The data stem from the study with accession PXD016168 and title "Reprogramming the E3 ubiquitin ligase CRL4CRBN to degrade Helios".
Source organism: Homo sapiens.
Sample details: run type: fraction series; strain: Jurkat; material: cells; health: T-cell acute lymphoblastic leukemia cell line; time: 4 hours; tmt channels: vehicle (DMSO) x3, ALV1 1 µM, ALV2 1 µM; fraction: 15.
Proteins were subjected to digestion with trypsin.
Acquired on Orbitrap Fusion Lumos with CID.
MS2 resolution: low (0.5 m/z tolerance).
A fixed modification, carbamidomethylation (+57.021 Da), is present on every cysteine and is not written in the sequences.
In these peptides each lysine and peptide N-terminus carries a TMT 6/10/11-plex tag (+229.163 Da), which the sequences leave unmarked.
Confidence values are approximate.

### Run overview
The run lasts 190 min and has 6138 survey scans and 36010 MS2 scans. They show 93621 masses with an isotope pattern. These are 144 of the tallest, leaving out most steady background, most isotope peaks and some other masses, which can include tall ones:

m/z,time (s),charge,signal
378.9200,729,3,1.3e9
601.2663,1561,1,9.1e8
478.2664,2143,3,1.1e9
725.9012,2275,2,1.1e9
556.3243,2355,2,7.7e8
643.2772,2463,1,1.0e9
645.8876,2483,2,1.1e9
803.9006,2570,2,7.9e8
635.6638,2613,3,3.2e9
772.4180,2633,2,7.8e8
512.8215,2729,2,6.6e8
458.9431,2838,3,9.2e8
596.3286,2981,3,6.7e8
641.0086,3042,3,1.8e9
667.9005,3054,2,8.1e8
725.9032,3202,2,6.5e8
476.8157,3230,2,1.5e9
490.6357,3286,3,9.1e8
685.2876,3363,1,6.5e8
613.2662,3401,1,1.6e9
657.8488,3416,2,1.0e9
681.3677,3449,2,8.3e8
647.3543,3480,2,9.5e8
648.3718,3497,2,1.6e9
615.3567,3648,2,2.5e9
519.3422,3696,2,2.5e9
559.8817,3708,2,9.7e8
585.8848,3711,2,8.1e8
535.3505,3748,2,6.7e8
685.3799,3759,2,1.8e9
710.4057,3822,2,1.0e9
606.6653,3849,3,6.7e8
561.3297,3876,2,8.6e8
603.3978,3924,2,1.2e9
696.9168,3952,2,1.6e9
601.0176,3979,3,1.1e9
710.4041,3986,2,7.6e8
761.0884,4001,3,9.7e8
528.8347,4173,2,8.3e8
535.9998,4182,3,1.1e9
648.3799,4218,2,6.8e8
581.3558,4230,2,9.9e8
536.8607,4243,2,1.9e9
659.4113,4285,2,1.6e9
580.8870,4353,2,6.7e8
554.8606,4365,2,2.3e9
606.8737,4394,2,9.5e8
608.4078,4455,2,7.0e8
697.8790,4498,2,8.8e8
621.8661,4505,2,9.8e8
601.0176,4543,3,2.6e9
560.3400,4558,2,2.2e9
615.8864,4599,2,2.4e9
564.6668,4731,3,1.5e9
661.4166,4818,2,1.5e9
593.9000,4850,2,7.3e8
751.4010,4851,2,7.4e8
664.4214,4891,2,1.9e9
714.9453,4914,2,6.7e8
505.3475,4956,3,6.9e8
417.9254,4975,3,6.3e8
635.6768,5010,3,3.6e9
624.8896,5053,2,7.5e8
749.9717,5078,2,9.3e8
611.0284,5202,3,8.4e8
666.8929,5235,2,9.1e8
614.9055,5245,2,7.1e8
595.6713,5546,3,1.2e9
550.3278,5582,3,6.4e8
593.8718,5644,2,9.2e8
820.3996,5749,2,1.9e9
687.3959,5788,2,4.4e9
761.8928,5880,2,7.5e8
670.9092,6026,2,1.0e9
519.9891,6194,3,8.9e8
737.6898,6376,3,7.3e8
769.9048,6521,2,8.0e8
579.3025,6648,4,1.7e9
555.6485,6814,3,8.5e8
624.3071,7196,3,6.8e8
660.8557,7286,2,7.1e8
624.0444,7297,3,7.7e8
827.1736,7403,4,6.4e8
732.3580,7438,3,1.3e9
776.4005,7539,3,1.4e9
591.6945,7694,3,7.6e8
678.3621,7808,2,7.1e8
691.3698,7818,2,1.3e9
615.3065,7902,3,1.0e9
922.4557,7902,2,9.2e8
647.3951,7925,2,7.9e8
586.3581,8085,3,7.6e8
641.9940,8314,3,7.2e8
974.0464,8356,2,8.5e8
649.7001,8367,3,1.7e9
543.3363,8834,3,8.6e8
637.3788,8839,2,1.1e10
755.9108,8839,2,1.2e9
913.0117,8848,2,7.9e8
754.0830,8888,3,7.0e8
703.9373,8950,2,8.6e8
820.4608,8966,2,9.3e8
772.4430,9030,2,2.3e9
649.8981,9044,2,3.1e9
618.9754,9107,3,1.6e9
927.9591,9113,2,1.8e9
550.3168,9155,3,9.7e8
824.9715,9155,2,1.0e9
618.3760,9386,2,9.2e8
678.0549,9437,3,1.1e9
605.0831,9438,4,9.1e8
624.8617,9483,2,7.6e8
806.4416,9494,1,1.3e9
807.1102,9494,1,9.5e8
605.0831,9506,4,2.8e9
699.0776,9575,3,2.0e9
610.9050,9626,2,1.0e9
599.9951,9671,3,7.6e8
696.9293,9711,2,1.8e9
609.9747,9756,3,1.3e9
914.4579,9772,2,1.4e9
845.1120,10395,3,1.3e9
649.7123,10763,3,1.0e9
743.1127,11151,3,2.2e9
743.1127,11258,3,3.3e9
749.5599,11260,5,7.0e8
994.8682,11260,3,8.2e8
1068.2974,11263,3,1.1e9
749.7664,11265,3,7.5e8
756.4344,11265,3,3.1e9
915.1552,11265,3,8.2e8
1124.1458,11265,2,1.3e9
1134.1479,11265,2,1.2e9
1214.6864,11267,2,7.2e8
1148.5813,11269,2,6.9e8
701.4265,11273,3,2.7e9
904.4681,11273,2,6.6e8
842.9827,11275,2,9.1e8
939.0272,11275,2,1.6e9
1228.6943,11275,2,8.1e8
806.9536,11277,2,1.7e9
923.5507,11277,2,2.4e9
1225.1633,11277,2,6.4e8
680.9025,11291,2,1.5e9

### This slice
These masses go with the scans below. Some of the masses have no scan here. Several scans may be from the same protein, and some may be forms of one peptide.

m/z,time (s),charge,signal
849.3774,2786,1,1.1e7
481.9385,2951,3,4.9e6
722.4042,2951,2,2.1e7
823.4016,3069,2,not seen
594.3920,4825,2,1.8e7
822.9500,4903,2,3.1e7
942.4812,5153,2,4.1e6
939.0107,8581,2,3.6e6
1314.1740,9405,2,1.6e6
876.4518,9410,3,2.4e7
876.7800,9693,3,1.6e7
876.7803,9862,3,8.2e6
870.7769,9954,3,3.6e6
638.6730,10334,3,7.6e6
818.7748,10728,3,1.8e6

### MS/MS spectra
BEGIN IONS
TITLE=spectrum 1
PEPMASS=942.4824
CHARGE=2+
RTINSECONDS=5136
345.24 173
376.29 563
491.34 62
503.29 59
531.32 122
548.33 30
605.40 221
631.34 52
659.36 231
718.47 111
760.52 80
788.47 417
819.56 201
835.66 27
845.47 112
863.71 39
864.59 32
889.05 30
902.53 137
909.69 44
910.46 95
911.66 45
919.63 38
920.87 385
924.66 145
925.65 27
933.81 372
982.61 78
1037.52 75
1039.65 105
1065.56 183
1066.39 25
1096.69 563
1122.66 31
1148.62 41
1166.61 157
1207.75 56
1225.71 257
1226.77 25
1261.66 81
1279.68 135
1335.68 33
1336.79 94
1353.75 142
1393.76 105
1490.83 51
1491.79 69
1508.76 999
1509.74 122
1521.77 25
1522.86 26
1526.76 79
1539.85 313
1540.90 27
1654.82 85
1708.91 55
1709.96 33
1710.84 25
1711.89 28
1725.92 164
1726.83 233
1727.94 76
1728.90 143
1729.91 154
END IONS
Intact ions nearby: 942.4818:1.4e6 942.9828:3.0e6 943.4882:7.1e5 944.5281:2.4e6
Peak identities:
y1 +K: 376.29
y2 +D: 491.34
y3 +N: 605.40
y4 +I: 718.47
y5 +T: 819.56
y6 +Y: 982.61
y7 +G: 1039.65
y8 +G: 1096.69
y9 +E: 1225.71
y10 +Q: 1353.75
y11 +W: 1539.85
b1 +D: 345.24
b2 +W: 531.32
b3 +Q: 659.36
b4 +E: 788.47
b5 +G: 845.47
b6 +G: 902.53
b7 +Y: 1065.56
b8 +T: 1166.61
b9 +I: 1279.68
b10 +N: 1393.76
b11 +D: 1508.76
y9-H2O: 1207.75
y10-H2O: 1335.68
y10-NH3: 1336.79
y11-H2O: 1521.77
b8-H2O: 1148.62
b9-H2O: 1261.66
b11-H2O: 1490.83
b11-NH3: 1491.79
a2: 503.29
a3: 631.34
a4: 760.52
a7: 1037.52
precursor-H2O++: 933.81
b7 M+1: 1066.39
y9 M+1: 1226.77
b11 M+1: 1509.74
y11 M+1: 1540.90
Rank 1: DWQEGGYTINDK (almost certain)
Protein: Long-chain-fatty-acid--CoA ligase 4 (ACSL4, O60488)

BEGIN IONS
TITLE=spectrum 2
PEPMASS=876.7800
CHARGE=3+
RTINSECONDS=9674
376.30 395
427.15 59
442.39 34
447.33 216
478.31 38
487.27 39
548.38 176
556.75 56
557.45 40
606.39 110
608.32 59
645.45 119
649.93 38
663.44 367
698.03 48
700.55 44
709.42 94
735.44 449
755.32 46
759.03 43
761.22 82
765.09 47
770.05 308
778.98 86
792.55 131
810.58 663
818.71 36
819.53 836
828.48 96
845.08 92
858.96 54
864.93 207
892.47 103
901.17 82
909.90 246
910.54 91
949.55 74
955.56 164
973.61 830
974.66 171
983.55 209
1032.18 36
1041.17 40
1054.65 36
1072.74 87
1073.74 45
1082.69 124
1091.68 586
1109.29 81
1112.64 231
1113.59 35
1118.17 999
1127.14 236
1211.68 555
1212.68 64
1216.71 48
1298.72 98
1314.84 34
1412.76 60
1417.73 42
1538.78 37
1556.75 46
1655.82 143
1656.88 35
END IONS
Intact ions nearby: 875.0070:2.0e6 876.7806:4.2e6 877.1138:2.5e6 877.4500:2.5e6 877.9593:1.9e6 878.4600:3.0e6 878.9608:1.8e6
Peak identities:
y1 +K: 376.30
y2 +A: 447.33
y3 +T: 548.38
y4 +D: 663.44
y5 +F: 810.58
y6 +Y: 973.61
y6++: 487.27
y7 +V: 1072.74
y9 +GS: 1216.71
y11 +SN: 1417.73
y11++: 709.42
y12++ +V: 759.03
b2 +IV: 442.39
b3 +D: 557.45
b6 +N(deam)GY: 892.47
b7 +G: 949.55
b8 +Y: 1112.64
b9 +V: 1211.68
b9++: 606.39
b10 +S: 1298.72
b10++: 649.93
b11 +N: 1412.76
b12++ +G: 735.44
b13 +S: 1556.75
b13++: 778.98
b14 +V: 1655.82
b14++: 828.48
b15++ +Y: 909.90
b16++ +F: 983.55
b17++ +D: 1041.17
b18++ +T: 1091.68
b19++ +A: 1127.14
y4-H2O: 645.45
y5-H2O: 792.55
y6-H2O: 955.56
y7-H2O: 1054.65
y11-H2O++: 700.55
b11-H2O++: 698.03
b13-H2O: 1538.78
b13-H2O++: 770.05
b14-H2O++: 819.53
b15-H2O++: 901.17
b17-H2O++: 1032.18
b18-H2O++: 1082.69
b19-H2O++: 1118.17
y6 M+1: 974.66
y7 M+1: 1073.74
b8 M+1: 1113.59
b9 M+1: 1212.68
b14 M+1: 1656.88
Rank 1: IVDN(deam)GYGYVSNGSVYFDTAK (highly likely)
Protein: Cysteine--tRNA ligase, cytoplasmic (CARS1, P49589)

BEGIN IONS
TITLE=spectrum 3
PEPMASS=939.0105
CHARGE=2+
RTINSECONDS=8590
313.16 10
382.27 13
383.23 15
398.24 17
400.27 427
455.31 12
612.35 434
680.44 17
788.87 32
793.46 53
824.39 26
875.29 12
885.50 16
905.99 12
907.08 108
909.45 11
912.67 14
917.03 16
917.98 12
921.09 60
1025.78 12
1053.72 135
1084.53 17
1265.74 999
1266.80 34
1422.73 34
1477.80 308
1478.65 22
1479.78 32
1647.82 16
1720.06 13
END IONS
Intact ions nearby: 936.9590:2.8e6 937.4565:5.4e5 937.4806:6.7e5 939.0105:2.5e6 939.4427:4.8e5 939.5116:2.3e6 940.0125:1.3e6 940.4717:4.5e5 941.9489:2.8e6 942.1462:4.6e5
Peak identities:
y3 +PQR: 400.27
y5 +PD: 612.35
y7 +PD: 824.39
y12: 1422.73
y13 +G: 1479.78
b2 +PA: 398.24
b3 +G: 455.31
b5 +PQ: 680.44
b6 +L: 793.46
b8 +FL: 1053.72
b10 +PD: 1265.74
b12 +PD: 1477.80
y3-H2O: 382.27
y3-NH3: 383.23
b10 M+1: 1266.80
b12 M+1: 1478.65
Rank 1: PAGPQLFLPDPDPQR (almost certain)
Protein: Protein PAXX (PAXX, Q9BUH6)

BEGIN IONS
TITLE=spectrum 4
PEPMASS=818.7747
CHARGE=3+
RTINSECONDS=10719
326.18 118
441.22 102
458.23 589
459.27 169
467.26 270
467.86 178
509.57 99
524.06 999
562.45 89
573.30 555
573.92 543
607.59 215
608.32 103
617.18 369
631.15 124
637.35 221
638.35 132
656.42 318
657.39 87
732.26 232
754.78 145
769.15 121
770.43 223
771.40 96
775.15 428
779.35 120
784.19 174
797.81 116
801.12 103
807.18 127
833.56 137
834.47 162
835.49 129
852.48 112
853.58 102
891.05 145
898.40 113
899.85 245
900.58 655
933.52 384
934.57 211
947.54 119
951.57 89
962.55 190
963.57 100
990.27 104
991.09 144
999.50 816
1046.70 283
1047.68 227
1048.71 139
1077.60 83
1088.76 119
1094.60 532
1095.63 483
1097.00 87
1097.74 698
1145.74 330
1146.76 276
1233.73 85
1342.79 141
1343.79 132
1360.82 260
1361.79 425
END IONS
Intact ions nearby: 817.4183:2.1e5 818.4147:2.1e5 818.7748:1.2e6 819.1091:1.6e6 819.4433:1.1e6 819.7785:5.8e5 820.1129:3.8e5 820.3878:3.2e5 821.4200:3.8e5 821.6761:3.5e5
Peak identities:
y4: 458.23
y6 +PT: 656.42
y7 +N: 770.43
y8 +Q: 898.40
y10 +PV: 1094.60
b5: 834.47
b6 +V: 933.52
b7 +I: 1046.70
b7++: 524.06
b8 +V: 1145.74
b10 +SQ: 1360.82
b12++ +PV: 779.35
b16++: 999.50
y4-NH3: 441.22
y10-NH3: 1077.60
b10-H2O: 1342.79
b14-H2O++: 891.05
b16-H2O++: 990.27
y4 M+1: 459.27
y6 M+1: 657.39
y7 M+1: 771.40
b6 M+1: 934.57
b8 M+1: 1146.76
b10-H2O M+1: 1343.79
Rank 1: DYVVQVIVSQPVQNPTPVEN (almost certain)
Protein: Ubiquitin domain-containing protein 2 (UBTD2, Q8WUN7)

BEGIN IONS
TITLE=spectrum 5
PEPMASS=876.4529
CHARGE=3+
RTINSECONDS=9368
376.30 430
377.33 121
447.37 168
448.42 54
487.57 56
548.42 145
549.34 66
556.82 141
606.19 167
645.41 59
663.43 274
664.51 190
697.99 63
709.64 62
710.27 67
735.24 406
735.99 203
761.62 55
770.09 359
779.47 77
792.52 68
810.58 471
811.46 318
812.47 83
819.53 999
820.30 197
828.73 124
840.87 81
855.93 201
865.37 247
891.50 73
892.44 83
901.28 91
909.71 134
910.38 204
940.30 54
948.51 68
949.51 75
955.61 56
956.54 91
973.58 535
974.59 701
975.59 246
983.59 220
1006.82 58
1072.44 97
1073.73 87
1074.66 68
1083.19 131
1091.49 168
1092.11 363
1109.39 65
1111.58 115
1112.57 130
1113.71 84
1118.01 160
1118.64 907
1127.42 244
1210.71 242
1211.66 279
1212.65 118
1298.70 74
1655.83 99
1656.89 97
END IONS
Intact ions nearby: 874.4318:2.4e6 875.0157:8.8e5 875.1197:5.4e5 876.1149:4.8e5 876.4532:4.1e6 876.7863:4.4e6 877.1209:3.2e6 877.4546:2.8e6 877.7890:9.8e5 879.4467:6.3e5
Relative to scan 2, this peptide measures about 0.98 Da lighter. Shared peaks include scan 2's y1, y2, y3, y4, y5, y6, y6++ and y11++.
Peak identities:
y1 +K: 376.30
y2 +A: 447.37
y3 +T: 548.42
y4 +D: 663.43
y5 +F: 810.58
y6 +Y: 973.58
y6++: 487.57
y11++: 709.64
y13++ +YV: 840.87
b6: 891.50
b7 +G: 948.51
b8 +Y: 1111.58
b9 +V: 1210.71
b12++ +SNG: 735.24
b15++ +SVY: 909.71
b18++ +FDT: 1091.49
y4-H2O: 645.41
y5-H2O: 792.52
y6-H2O: 955.61
y6-NH3: 956.54
y1 M+1: 377.33
y2 M+1: 448.42
y3 M+1: 549.34
y5 M+1: 811.46
Rank 1: IVDNGYGYVSNGSVYFDTAK (almost certain)
Protein: Cysteine--tRNA ligase, cytoplasmic (CARS1, P49589)

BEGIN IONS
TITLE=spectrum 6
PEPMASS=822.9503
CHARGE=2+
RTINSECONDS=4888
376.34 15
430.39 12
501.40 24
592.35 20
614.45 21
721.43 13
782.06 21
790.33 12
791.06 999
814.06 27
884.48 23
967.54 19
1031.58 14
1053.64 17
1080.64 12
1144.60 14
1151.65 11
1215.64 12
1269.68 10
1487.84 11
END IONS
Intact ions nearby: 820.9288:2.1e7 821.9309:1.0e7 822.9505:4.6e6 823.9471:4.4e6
Peak identities:
y1 +K: 376.34
y3 +SE: 592.35
y4 +E: 721.43
y5 +Y: 884.48
b3 +SLA: 501.40
b4 +L: 614.45
b7 +M(ox)YE: 1053.64
b9 +SE: 1269.68
precursor-H2O++: 814.06
Rank 1: SLALM(ox)YESEK (highly likely)
Protein: Synaptosomal-associated protein 29 (SNAP29, O95721)

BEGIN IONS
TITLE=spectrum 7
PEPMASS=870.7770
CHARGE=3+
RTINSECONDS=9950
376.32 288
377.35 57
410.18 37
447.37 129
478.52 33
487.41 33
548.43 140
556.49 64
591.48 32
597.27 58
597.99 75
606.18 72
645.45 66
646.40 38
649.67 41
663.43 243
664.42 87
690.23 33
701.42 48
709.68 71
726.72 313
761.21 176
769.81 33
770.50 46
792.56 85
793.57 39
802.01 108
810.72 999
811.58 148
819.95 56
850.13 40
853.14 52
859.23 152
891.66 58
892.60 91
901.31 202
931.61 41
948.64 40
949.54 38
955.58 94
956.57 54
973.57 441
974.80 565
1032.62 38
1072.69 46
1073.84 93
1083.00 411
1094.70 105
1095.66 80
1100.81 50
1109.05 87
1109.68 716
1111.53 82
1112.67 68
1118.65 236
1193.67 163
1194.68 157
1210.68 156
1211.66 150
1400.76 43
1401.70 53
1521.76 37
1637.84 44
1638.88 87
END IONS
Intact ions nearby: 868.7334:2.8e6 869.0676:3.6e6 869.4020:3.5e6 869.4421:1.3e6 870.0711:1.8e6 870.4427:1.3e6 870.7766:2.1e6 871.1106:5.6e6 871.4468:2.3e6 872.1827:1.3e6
Relative to scan 5, the neutral mass is about 17.03 Da lighter. Shared peaks include that scan's b8, b9, y1, y2, y3, y4, y6 and y6++. Shifted by that mass, divided by the ion's charge: that scan's b12++ to 726.72, b15++ to 901.31, b18++ to 1083.00.
Peak identities:
y1 +K: 376.32
y2 +A: 447.37
y3 +T: 548.43
y4 +D: 663.43
y6 +YF: 973.57
y6++: 487.41
y7 +V: 1072.69
y11: 1400.76
b6: 891.66
b7 +G: 948.64
b8 +Y: 1111.53
b9 +V: 1210.68
b12++ +SN(-nh3)G: 726.72
b14 +SV: 1637.84
b15++ +Y: 901.31
b16++ +F: 974.80
b18++ +DT: 1083.00
y4-H2O: 645.45
y5-H2O: 792.56
y6-H2O: 955.58
b7-NH3: 931.61
b9-NH3: 1193.67
b13-NH3: 1521.76
b13-H2O++: 761.21
b18-H2O++: 1073.84
b19-H2O++: 1109.05
b14-H2O++ or y5: 810.72
y1 M+1: 377.35
y4 M+1: 664.42
b8 M+1: 1112.67
b9 M+1: 1211.66
Rank 1: IVDNGYGYVSN(-nh3)GSVYFDTAK (more likely than not)
Protein: Cysteine--tRNA ligase, cytoplasmic (CARS1, P49589), if the peptide is right

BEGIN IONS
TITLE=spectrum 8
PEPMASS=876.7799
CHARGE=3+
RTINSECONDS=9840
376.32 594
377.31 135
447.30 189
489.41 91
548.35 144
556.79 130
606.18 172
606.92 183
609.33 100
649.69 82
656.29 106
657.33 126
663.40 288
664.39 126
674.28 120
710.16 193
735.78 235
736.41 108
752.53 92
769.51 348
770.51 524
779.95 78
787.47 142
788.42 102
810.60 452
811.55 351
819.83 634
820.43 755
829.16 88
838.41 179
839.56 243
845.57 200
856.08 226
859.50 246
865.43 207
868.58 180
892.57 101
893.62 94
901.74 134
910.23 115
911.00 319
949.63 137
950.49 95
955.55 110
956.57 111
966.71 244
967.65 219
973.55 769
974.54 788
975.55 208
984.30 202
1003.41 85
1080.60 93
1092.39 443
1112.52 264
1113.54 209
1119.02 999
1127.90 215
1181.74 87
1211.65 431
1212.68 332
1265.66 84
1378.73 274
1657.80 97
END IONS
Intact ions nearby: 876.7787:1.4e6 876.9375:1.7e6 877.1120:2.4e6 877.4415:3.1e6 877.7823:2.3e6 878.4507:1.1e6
The same precursor as scan 2, but 3 min later. Shared peaks include that scan's b9, b15++, y1, y2, y3, y4, y5 and y6.
Peak identities:
y1 +K: 376.32
y2 +A: 447.30
y3 +T: 548.35
y4 +D: 663.40
y5 +F: 810.60
y6 +Y: 973.55
b6: 892.57
b7 +G: 949.63
b8 +Y: 1112.52
b9 +V: 1211.65
b15++: 910.23
y6-H2O: 955.55
y6-NH3: 956.57
b16-H2O++: 974.54
y1 M+1: 377.31
y4 M+1: 664.39
b8 M+1: 1113.54
b9 M+1: 1212.68
Rank 1: IVDN(deam)GYGYVSNGSVYFDTAK (highly likely)
Protein: Cysteine--tRNA ligase, cytoplasmic (CARS1, P49589)

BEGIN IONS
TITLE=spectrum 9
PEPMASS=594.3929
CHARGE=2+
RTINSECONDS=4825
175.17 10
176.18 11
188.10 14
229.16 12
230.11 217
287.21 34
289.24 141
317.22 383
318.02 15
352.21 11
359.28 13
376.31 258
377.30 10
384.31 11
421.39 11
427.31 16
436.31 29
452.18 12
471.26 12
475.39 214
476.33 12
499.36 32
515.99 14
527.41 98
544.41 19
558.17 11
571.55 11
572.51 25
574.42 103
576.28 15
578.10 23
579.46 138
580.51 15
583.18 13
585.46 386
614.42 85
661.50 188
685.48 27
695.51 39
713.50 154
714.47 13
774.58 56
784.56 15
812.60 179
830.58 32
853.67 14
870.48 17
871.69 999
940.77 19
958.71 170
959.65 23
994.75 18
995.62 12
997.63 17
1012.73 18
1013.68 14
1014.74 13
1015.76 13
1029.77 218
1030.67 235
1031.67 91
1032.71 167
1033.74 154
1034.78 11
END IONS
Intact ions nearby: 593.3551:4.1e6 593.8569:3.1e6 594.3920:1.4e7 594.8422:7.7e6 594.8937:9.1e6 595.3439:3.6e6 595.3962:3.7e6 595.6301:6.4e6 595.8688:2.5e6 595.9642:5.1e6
Peak identities:
y1 +K: 376.31
y2 +V: 475.39
y3 +V: 574.42
y4 +S: 661.50
y5 +L: 774.58
y6 +P: 871.69
y6++: 436.31
b1 +S: 317.22
b3 +PL: 527.41
b4 +S: 614.42
b5 +V: 713.50
b6 +V: 812.60
b5-H2O: 695.51
a1: 289.24
a3: 499.36
a5: 685.48
precursor-H2O++: 585.46
y1 M+1: 377.30
y2 M+1: 476.33
b5 M+1: 714.47
Rank 1: SPLSVVK (almost certain)
Protein: Lysine-specific demethylase 4B (KDM4B, O94953)

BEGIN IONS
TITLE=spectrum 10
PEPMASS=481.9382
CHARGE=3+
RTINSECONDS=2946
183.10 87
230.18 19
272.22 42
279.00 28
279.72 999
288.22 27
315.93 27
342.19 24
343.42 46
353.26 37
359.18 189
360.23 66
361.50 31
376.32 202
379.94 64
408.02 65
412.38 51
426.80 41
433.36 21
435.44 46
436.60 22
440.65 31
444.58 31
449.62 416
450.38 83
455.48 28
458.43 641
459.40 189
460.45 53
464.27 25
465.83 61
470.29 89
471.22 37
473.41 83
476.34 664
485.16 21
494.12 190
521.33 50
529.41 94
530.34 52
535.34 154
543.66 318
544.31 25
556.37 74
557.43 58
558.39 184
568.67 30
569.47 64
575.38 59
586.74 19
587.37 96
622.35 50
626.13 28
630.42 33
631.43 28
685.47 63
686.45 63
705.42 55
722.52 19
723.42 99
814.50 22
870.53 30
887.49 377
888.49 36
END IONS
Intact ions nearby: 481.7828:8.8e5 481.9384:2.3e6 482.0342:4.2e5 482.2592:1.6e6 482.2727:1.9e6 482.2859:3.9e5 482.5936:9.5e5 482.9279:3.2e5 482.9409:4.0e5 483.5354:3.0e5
Peak identities:
y2 +PR: 272.22
y3 +S: 359.18
y5 +AV: 529.41
y6 +T: 630.42
b4: 556.37
b5 +E: 685.47
b6 +E: 814.50
b8++ +TA: 494.12
b9++ +V: 543.66
y3-NH3: 342.19
y8-H2O: 870.53
b7-H2O++: 449.62
b7++ or y4: 458.43
precursor-H2O+++: 476.34
y3 M+1: 360.23
Rank 1: LAAAEETAVSPR (almost certain)
Protein: Protein PAXX (PAXX, Q9BUH6)

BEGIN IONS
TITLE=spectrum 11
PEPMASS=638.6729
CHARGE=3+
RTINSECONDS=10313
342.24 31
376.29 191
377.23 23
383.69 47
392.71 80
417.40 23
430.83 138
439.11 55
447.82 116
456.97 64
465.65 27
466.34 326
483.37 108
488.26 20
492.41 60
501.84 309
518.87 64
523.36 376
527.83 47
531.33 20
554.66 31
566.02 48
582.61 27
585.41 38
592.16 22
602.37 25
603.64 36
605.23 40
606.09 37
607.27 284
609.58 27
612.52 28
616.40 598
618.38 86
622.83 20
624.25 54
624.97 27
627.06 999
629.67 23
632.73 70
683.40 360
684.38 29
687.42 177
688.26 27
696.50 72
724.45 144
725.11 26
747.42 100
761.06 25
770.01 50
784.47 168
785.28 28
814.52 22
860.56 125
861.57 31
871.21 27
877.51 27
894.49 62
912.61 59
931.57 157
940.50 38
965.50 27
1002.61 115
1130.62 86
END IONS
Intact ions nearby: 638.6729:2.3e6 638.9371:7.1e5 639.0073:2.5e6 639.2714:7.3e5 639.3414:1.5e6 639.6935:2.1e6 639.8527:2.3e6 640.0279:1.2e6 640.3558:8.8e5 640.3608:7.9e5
Peak identities:
y1 +K: 376.29
y2 +F: 523.36
y3 +C: 683.40
y3++: 342.24
y4 +T: 784.47
y5 +Q: 912.61
y6++ +A: 492.41
y7++ +A: 527.83
b4: 747.42
b5 +I: 860.56
b5++: 430.83
b6 +A: 931.57
b6++: 466.34
b7 +A: 1002.61
b7++: 501.84
b8 +Q: 1130.62
b10++ +TC: 696.50
b11++ +F: 770.01
y5-H2O: 894.49
y6-H2O: 965.50
y6-H2O++: 483.37
b9-H2O++: 607.27
b10-H2O++: 687.42
b3 or b9++: 616.40
y1 M+1: 377.23
y3 M+1: 684.38
y4 M+1: 785.28
b5 M+1: 861.57
Rank 1: AEWMIAAQTCFK (almost certain)
Protein: Long-chain-fatty-acid--CoA ligase 4 (ACSL4, O60488)

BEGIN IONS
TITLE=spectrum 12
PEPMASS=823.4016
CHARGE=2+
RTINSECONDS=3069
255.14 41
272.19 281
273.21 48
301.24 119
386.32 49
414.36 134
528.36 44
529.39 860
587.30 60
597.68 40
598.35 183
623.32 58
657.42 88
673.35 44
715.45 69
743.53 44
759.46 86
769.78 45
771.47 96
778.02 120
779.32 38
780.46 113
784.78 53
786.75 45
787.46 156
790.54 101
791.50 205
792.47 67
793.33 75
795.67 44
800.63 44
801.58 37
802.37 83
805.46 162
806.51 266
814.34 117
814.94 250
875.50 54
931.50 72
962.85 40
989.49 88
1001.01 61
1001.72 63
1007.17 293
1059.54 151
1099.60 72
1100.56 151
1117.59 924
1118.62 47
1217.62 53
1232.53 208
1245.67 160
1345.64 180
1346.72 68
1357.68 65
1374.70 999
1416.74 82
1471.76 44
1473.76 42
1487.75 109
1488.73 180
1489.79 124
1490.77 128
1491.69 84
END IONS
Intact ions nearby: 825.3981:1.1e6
Peak identities:
y2 +PR: 272.19
y4 +WE: 587.30
y5 +Q: 715.45
y6 +C: 875.50
y7 +N: 989.49
y8 +Q: 1117.59
y9 +D: 1232.53
y10 +L: 1345.64
y10++: 673.35
b1 +A: 301.24
b2 +L: 414.36
b3 +D: 529.39
b4 +Q: 657.42
b5 +N: 771.47
b6 +C: 931.50
b7 +Q: 1059.54
b8 +W: 1245.67
b9 +E: 1374.70
b10 +P: 1471.76
y2-NH3: 255.14
y8-H2O: 1099.60
y8-NH3: 1100.56
b9-NH3: 1357.68
a2: 386.32
a5: 743.53
a8: 1217.62
precursor-H2O++: 814.34
y8 M+1: 1118.62
Rank 1: ALDQNCQWEPR (almost certain)
Protein: Attractin (ATRN, O75882)

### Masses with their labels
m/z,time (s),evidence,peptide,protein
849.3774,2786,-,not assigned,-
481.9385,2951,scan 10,LAAAEETAVSPR,PAXX
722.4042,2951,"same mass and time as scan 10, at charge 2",LAAAEETAVSPR,PAXX
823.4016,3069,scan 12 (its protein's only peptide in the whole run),ALDQNCQWEPR,ATRN (rests on one peptide)
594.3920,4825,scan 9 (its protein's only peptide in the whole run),SPLSVVK,KDM4B (rests on one peptide)
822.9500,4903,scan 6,SLALM(ox)YESEK,SNAP29
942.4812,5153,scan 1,DWQEGGYTINDK,ACSL4
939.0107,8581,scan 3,PAGPQLFLPDPDPQR,PAXX
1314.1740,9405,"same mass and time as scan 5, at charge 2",IVDNGYGYVSNGSVYFDTAK,CARS1
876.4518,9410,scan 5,IVDNGYGYVSNGSVYFDTAK,CARS1
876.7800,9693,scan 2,IVDN(deam)GYGYVSNGSVYFDTAK,CARS1
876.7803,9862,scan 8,IVDN(deam)GYGYVSNGSVYFDTAK,CARS1
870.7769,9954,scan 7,IVDNGYGYVSN(-nh3)GSVYFDTAK (uncertain),"CARS1, if the peptide is right"
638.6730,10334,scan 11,AEWMIAAQTCFK,ACSL4
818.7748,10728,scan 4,DYVVQVIVSQPVQNPTPVEN,UBTD2

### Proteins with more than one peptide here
- Scans 1 and 11: 2 peptides of Long-chain-fatty-acid--CoA ligase 4 (ACSL4, O60488). These scans cover residues 161-172 and 501-512 of its 711 residues.
- Scans 3 and 10: 2 peptides of Protein PAXX (PAXX, Q9BUH6). These scans cover residues 139-150 and 155-169 of its 204 residues.